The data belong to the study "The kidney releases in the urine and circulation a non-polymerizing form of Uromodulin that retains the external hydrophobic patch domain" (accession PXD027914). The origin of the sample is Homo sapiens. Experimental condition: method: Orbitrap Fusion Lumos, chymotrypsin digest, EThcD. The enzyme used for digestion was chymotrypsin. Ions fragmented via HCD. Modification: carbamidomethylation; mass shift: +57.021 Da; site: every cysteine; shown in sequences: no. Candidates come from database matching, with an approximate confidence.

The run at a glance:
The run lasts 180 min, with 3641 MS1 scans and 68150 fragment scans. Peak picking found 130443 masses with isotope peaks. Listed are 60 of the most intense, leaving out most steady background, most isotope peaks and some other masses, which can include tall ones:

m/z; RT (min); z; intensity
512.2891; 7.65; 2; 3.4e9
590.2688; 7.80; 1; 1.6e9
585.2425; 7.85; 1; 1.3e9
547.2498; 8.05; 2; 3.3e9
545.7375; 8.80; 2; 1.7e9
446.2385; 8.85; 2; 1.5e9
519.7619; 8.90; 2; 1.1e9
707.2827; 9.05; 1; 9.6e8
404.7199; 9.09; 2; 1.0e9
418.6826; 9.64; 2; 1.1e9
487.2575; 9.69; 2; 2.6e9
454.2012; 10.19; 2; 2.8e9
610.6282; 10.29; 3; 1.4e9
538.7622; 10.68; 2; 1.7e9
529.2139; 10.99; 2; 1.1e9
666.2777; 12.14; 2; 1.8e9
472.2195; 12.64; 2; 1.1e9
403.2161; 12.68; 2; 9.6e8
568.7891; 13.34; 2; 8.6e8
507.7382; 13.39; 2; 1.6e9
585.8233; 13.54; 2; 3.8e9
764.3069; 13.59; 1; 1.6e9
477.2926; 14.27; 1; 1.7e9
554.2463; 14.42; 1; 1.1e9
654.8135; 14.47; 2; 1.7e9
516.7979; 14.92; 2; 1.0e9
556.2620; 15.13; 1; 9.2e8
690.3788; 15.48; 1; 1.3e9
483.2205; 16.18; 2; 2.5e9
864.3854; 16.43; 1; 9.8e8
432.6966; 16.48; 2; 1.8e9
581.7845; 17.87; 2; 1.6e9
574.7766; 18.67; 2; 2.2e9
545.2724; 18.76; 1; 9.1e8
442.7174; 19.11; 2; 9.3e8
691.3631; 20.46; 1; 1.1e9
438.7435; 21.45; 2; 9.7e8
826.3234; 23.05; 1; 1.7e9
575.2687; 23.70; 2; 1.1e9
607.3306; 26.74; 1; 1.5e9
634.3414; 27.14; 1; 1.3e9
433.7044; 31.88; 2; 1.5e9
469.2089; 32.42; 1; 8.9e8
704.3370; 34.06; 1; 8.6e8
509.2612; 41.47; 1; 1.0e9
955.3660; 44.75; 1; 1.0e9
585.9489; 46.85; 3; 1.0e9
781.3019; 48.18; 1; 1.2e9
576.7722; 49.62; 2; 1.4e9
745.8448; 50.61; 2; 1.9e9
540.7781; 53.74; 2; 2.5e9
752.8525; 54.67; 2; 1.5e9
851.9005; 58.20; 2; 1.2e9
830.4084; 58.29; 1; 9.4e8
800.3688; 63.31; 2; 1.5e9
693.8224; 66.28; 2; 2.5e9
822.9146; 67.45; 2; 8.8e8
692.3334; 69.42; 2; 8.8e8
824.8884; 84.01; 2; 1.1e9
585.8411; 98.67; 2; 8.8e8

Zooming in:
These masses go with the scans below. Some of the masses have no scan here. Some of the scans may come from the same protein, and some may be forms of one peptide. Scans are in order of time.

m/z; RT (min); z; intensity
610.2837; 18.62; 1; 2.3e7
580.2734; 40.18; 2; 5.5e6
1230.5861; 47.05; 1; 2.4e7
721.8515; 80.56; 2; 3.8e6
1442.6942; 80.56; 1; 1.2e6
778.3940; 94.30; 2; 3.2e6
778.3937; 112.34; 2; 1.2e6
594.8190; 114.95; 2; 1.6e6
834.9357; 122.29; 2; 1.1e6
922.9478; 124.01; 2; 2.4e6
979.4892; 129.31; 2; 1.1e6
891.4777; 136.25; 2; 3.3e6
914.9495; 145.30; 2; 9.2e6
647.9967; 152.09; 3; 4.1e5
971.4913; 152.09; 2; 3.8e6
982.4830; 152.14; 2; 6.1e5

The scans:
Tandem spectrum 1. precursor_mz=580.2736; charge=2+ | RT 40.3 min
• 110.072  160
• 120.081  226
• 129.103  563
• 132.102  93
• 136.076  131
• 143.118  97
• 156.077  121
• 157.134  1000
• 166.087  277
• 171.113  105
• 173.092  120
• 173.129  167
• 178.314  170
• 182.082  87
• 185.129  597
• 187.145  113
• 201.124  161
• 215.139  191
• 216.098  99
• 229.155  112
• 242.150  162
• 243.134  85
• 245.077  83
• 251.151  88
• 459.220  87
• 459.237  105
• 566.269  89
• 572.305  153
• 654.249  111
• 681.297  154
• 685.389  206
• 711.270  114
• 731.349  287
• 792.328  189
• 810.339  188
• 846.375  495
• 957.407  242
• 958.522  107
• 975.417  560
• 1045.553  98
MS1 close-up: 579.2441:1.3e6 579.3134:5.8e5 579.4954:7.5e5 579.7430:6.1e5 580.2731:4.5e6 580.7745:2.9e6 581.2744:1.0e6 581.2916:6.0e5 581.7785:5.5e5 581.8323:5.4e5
Best candidate: ALEDGGSAHGVF - good, 90%
Assignments: Imm-H 110.072 | Imm-F 120.081 | a2 157.134 | y1 166.087 | b2 185.129 | internal LE-CO 215.139 | internal GSA 216.098 | internal LE 243.134 | internal ED 245.077 | y4 459.237 | y8 731.349 | y9 846.375 | y10-H2O 957.407 | y10 975.417

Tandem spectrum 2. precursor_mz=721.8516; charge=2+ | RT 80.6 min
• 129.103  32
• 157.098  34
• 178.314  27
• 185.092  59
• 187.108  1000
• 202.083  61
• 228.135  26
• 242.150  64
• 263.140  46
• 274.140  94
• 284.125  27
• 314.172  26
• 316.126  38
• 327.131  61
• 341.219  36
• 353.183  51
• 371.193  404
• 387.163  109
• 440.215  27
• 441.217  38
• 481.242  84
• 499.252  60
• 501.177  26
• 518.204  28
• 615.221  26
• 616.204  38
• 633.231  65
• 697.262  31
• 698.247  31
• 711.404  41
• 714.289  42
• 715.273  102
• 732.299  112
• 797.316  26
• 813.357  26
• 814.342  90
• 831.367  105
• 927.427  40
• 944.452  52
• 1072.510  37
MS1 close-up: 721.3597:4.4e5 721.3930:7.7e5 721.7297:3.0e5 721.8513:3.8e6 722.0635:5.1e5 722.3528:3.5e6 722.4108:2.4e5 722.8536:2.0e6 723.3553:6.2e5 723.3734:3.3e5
Best candidate: NSNAMDVVLQPSPA - firm, 99%
Assignments: internal PS-CO 157.098 | internal PS 185.092 | y2 187.108 | b2 202.083 | internal LQ 242.150 | y3 274.140 | internal DVV 314.172 | b3 316.126 | internal VLQ 341.219 | y4-H2O 353.183 | y4 371.193 | b4 387.163 | y5-H2O 481.242 | y5 499.252 | b5-NH3 501.177 | b5 518.204 | b6-H2O 615.221 | b6-NH3 616.204 | b6 633.231 | y7 711.404 | b7-H2O 714.289 | b7-NH3 715.273 | b7 732.299 | b8-H2O 813.357 | b8-NH3 814.342 | b8 831.367 | b9-NH3 927.427 | b9 944.452 | b10 1072.510

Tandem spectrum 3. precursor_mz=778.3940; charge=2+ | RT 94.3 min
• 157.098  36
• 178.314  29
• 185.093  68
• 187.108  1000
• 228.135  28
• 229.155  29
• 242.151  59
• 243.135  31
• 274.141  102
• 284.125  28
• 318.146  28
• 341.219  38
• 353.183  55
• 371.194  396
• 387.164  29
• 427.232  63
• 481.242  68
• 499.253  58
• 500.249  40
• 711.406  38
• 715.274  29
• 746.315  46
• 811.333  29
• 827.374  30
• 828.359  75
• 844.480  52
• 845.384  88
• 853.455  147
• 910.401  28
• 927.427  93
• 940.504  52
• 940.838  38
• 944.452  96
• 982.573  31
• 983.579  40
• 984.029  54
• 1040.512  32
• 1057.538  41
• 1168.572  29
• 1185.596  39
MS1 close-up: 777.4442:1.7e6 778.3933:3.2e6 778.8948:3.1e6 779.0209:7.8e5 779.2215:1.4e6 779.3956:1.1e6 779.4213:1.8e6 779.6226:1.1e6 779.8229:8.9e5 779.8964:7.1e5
Against scan 2, this peptide measures about 113.08 Da heavier. Recurring here: that scan's y2, y3, y4, y5 and y7. Moved by the same mass: scan 2's b4 to 500.249 (b5 here), b6 to 746.315 (b7 here), b7 to 845.384 (b8 here), b8 to 944.452 (b9 here), b9 to 1057.538 (b10 here).
Best candidate: LNSNAMDVVLQPSPA - firm, 99%
Assignments: internal PS-CO 157.098 | internal PS 185.093 | y2 187.108 | b2 228.135 | internal LQ 242.151 | y3 274.141 | internal VLQ 341.219 | y4-H2O 353.183 | y4 371.194 | internal NSNA 387.164 | y5-H2O 481.242 | y5 499.253 | b5 500.249 | y7 711.406 | b7 746.315 | b8-H2O 827.374 | b8-NH3 828.359 | b8 845.384 | b9-NH3 927.427 | b9 944.452 | b10-NH3 1040.512 | b10 1057.538 | b11-NH3 1168.572 | b11 1185.596

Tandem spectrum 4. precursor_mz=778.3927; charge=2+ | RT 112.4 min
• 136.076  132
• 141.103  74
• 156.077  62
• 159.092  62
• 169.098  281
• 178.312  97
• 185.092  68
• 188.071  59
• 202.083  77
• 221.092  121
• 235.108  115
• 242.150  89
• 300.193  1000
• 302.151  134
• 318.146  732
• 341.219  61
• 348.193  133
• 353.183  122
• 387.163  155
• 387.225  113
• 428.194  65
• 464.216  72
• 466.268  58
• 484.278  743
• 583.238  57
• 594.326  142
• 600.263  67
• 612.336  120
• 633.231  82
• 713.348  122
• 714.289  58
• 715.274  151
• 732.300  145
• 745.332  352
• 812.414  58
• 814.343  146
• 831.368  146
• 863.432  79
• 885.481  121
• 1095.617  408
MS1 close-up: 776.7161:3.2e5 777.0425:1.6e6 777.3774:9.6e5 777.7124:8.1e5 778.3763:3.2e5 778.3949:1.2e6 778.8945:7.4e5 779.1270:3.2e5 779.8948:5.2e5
Against scan 2, the neutral mass is about 113.08 Da heavier. Shared peaks include that scan's b2, b4, b6, b7 and b8. Moved by the same mass: scan 2's y2 to 300.193 (y3 here), y3 to 387.225 (y4 here), y4 to 484.278 (y5 here), y5 to 612.336 (y6 here).
Best candidate: NSNAMDVVLQPSPAL - firm, 99%
Assignments: internal PA-CO 141.103 | internal PA 169.098 | internal PS 185.092 | b2 202.083 | internal LQ 242.150 | y3 300.193 | internal VLQ 341.219 | internal PSPA 353.183 | b4 387.163 | y4 387.225 | y5-H2O 466.268 | y5 484.278 | y6-H2O 594.326 | y6 612.336 | b6 633.231 | b7-H2O 714.289 | b7-NH3 715.274 | b7 732.300 | b8-NH3 814.343 | b8 831.368

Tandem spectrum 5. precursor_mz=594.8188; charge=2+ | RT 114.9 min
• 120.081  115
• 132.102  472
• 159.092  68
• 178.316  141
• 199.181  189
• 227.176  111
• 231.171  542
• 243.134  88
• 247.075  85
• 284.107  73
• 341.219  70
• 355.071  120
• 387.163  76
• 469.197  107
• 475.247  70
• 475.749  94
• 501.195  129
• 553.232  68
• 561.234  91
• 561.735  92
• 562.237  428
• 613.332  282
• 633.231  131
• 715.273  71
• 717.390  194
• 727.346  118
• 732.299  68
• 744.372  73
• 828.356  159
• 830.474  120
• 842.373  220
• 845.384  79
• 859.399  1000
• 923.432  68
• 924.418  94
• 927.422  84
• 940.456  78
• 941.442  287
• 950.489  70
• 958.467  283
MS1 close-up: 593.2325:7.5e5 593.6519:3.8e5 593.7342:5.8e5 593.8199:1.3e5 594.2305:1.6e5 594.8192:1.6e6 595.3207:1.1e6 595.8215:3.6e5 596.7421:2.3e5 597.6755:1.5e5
Best candidate: LLNSNAMDVVL - firm, 99%
Assignments: y1 132.102 | a2 199.181 | b2 227.176 | y2 231.171 | internal MD 247.075 | b3 341.219 | internal NSNA 387.163 | b6 613.332 | b7-NH3 727.346 | b7 744.372 | b8-NH3 842.373 | b8 859.399 | b9-H2O 940.456 | b9-NH3 941.442 | b9 958.467

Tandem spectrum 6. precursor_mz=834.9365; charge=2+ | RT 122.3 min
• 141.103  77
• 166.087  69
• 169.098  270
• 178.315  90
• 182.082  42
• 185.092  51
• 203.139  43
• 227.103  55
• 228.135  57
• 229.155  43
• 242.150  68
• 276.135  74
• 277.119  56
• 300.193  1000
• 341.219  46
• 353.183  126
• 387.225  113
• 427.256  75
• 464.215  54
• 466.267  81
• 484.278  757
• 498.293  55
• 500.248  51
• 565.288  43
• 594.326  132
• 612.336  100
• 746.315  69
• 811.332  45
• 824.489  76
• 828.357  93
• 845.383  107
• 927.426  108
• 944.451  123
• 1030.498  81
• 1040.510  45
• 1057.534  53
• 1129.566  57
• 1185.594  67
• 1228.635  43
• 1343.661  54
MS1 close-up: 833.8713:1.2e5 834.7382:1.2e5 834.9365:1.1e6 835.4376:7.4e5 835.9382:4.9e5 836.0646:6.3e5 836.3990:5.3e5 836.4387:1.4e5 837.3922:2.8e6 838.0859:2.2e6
Compared with scan 3, the neutral mass is about 113.09 Da heavier. Shared peaks include scan 3's b2, b5, b7, b8, b9, b10 and b11. Shifted by that mass: that scan's y2 to 300.193 (y3 here), y3 to 387.225 (y4 here), y4 to 484.278 (y5 here), y5 to 612.336 (y6 here), y7 to 824.489 (y8 here).
Best candidate: LNSNAMDVVLQPSPAL - firm, 99%
Assignments: internal PA-CO 141.103 | internal PA 169.098 | internal PS 185.092 | y2 203.139 | b2 228.135 | internal LQ 242.150 | y3 300.193 | internal VLQ 341.219 | internal PSPA 353.183 | y4 387.225 | internal DVVL 427.256 | y5-H2O 466.267 | y5 484.278 | b5 500.248 | y6-H2O 594.326 | y6 612.336 | b7 746.315 | y8 824.489 | b8-NH3 828.357 | b8 845.383 | b9-NH3 927.426 | b9 944.451 | b10-NH3 1040.510 | b10 1057.534 | b11 1185.594

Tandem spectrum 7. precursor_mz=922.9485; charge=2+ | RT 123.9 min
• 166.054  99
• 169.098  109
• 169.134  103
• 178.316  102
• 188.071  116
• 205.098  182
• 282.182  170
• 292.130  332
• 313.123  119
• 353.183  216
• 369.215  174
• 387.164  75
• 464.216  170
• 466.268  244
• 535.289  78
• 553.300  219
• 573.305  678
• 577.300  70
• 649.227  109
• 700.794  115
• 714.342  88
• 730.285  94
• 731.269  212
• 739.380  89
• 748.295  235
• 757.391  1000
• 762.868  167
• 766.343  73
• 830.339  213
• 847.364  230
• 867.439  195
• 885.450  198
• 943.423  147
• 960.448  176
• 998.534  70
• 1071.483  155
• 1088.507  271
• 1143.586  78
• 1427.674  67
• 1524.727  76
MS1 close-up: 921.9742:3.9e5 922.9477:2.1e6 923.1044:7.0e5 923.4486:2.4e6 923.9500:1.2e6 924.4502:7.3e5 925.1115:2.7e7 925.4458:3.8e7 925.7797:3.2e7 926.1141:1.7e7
Best candidate: NSNAM(+15.99)DVVLQPSPALSW - firm, 99%
Assignments: internal PA 169.098 | y1 205.098 | internal PAL 282.182 | y2 292.130 | internal PSPA 353.183 | internal SPAL 369.215 | b4 387.164 | internal PSPAL 466.268 | internal PSPALS 553.300 | y5 573.305 | b6 649.227 | b7-H2O 730.285 | b7-NH3 731.269 | y7-H2O 739.380 | b7 748.295 | y7 757.391 | b8-NH3 830.339 | b8 847.364 | y8-H2O 867.439 | y8 885.450 | b9-NH3 943.423 | b9 960.448 | y9 998.534 | b10-NH3 1071.483 | b10 1088.507

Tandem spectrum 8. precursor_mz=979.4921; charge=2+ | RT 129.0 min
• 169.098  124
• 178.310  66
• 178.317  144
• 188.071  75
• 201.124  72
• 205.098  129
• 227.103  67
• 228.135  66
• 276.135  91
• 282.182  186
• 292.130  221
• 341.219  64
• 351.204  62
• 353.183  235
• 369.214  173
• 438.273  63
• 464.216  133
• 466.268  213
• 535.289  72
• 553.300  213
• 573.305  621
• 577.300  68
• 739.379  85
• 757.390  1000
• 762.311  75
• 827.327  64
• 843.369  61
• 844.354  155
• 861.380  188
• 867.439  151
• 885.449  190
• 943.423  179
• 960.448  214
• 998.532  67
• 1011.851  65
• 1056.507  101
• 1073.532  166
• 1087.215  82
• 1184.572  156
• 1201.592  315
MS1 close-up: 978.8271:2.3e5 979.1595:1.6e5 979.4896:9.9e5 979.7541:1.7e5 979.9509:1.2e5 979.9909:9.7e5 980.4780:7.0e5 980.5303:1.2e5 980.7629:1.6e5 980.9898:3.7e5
Compared with scan 7, this peptide measures about 113.09 Da heavier. The peaks in common include scan 7's y1, y2, y5, y7, y8 and y9. Shifted by that mass: that scan's b6 to 762.311 (b7 here), b7 to 861.380 (b8 here), b8 to 960.448 (b9 here), b9 to 1073.532 (b10 here), b10 to 1201.592 (b11 here).
Best candidate: LNSNAM(+15.99)DVVLQPSPALSW - firm, 99%
Assignments: internal PA 169.098 | internal LS 201.124 | y1 205.098 | b2 228.135 | internal PAL 282.182 | y2 292.130 | internal VLQ 341.219 | internal PSPA 353.183 | internal SPAL 369.214 | internal VLQP 438.273 | internal PSPAL 466.268 | internal PSPALS 553.300 | y5 573.305 | y7-H2O 739.379 | y7 757.390 | b7 762.311 | b8-H2O 843.369 | b8-NH3 844.354 | b8 861.380 | y8-H2O 867.439 | y8 885.449 | b9-NH3 943.423 | b9 960.448 | y9 998.532 | b10-NH3 1056.507 | b10 1073.532 | b11-NH3 1184.572 | b11 1201.592

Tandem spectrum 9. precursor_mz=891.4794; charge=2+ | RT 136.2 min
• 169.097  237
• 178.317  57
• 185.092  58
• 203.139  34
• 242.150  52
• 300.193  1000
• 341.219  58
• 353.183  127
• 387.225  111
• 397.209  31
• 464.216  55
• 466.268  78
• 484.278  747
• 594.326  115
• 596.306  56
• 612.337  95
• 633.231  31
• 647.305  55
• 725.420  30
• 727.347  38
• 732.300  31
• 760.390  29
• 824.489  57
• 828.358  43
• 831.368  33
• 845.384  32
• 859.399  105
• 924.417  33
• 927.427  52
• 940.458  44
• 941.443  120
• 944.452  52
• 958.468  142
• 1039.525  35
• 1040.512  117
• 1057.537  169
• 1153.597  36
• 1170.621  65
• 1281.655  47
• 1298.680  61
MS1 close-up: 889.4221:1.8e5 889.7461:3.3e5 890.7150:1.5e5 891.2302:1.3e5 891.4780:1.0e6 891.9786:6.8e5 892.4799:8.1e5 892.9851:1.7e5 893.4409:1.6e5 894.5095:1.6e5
Relative to scan 6, the neutral mass is about 113.09 Da heavier. The peaks in common include that scan's y2, y3, y4, y5, y6 and y8. Shifted by that mass: that scan's b2 to 341.219 (b3 here), b7 to 859.399 (b8 here), b8 to 958.468 (b9 here), b9 to 1057.537 (b10 here), b10 to 1170.621 (b11 here).
Best candidate: LLNSNAMDVVLQPSPAL - firm, 99%
Assignments: internal PA 169.097 | internal PS 185.092 | y2 203.139 | internal LQ 242.150 | y3 300.193 | b3 341.219 | internal PSPA 353.183 | y4 387.225 | y5-H2O 466.268 | y5 484.278 | y6-H2O 594.326 | b6-NH3 596.306 | y6 612.337 | y7 725.420 | b7-NH3 727.347 | y8 824.489 | b8 859.399 | b9-H2O 940.458 | b9-NH3 941.443 | b9 958.468 | b10-H2O 1039.525 | b10-NH3 1040.512 | b10 1057.537 | b11-NH3 1153.597 | b11 1170.621 | b12-NH3 1281.655 | b12 1298.680

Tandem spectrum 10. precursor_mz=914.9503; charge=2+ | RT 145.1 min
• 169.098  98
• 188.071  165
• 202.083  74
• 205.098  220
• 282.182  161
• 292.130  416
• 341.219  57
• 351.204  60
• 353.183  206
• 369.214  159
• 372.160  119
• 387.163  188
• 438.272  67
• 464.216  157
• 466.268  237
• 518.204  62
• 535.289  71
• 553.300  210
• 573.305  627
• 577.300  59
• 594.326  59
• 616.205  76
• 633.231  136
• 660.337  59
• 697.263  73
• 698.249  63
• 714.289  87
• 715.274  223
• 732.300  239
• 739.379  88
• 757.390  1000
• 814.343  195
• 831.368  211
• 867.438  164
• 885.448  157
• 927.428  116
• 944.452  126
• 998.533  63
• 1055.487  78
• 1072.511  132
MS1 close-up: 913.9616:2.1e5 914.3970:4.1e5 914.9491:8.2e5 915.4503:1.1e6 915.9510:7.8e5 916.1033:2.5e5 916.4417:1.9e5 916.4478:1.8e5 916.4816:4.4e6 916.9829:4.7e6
Compared with scan 7, the neutral mass is about 16.00 Da lighter. Shared peaks include that scan's b4, y1, y2, y5, y7, y8 and y9. Moved by the same mass: that scan's b6 to 633.231, b7 to 732.300, b8 to 831.368, b9 to 944.452, b10 to 1072.511.
Best candidate: NSNAMDVVLQPSPALSW - firm, 99%
Assignments: internal PA 169.098 | b2 202.083 | y1 205.098 | internal PAL 282.182 | y2 292.130 | internal VLQ 341.219 | internal PSPA 353.183 | internal SPAL 369.214 | b4 387.163 | internal VLQP 438.272 | internal PSPAL 466.268 | b5 518.204 | internal PSPALS 553.300 | y5 573.305 | b6-NH3 616.205 | b6 633.231 | y6 660.337 | b7-H2O 714.289 | b7-NH3 715.274 | b7 732.300 | y7-H2O 739.379 | y7 757.390 | b8-NH3 814.343 | b8 831.368 | y8-H2O 867.438 | y8 885.448 | b9-NH3 927.428 | b9 944.452 | y9 998.533 | b10-NH3 1055.487 | b10 1072.511

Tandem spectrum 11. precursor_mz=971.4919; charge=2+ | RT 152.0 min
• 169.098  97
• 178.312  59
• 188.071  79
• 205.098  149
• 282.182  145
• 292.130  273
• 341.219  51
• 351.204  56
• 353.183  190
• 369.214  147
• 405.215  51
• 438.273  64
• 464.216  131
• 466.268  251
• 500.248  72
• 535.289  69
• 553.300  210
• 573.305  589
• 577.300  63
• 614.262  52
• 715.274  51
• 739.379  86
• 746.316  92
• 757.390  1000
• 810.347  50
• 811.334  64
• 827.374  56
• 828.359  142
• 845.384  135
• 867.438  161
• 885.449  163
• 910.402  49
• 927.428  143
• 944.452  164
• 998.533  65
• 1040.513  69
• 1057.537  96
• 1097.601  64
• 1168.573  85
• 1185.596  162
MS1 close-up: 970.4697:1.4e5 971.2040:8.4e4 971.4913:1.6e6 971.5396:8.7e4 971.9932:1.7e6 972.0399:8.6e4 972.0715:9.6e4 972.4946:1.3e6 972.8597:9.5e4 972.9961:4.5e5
Compared with scan 8, this peptide measures about 16.00 Da lighter. Shared peaks include that scan's y1, y2, y5, y7, y8 and y9. Moved by the same mass: that scan's b7 to 746.316, b8 to 845.384, b9 to 944.452, b10 to 1057.537, b11 to 1185.596.
Best candidate: LNSNAMDVVLQPSPALSW - firm, 98%
Assignments: internal PA 169.098 | y1 205.098 | internal PAL 282.182 | y2 292.130 | internal VLQ 341.219 | internal PSPA 353.183 | internal SPAL 369.214 | y3 405.215 | internal VLQP 438.273 | internal PSPAL 466.268 | b5 500.248 | internal PSPALS 553.300 | y5 573.305 | b6-NH3 614.262 | y7-H2O 739.379 | b7 746.316 | y7 757.390 | b8-H2O 827.374 | b8-NH3 828.359 | b8 845.384 | y8-H2O 867.438 | y8 885.449 | b9-NH3 927.428 | b9 944.452 | y9 998.533 | b10-NH3 1040.513 | b10 1057.537 | y10 1097.601 | b11-NH3 1168.573 | b11 1185.596

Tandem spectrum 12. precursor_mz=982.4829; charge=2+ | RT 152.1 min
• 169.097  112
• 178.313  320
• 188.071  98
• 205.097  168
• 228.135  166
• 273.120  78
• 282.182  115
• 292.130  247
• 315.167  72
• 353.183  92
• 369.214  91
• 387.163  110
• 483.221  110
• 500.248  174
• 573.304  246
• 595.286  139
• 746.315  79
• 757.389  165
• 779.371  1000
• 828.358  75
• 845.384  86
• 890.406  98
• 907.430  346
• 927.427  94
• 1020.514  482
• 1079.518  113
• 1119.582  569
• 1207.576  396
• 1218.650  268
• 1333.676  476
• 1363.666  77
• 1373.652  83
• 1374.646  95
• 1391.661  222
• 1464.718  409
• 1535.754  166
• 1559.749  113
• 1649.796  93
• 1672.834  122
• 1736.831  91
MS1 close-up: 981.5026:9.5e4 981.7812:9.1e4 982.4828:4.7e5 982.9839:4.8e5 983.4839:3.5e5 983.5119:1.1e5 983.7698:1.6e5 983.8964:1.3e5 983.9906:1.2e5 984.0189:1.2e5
Best candidate: unknown

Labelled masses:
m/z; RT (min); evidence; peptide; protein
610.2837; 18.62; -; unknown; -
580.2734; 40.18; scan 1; ALEDGGSAHGVF; GAA
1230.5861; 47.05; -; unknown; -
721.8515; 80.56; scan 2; NSNAMDVVLQPSPA; GAA
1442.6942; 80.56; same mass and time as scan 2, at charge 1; NSNAMDVVLQPSPA; GAA
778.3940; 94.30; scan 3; LNSNAMDVVLQPSPA; GAA
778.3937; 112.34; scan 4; NSNAMDVVLQPSPAL; GAA
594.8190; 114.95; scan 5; LLNSNAMDVVL; GAA
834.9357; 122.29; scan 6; LNSNAMDVVLQPSPAL; GAA
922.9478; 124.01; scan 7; NSNAM(+15.99)DVVLQPSPALSW; GAA
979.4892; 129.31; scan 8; LNSNAM(+15.99)DVVLQPSPALSW; GAA
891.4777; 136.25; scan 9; LLNSNAMDVVLQPSPAL; GAA
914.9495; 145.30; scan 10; NSNAMDVVLQPSPALSW; GAA
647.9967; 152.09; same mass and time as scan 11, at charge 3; LNSNAMDVVLQPSPALSW; GAA
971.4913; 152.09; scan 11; LNSNAMDVVLQPSPALSW; GAA
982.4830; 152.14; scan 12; unknown; -

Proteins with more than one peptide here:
- Scans 1, 2, 3, 4, 5, 6, 7, 8, 9, 10 and 11: 9 peptides of Lysosomal alpha-glucosidase (GAA, P10253). These scans cover residues 300-330 of its 952 residues.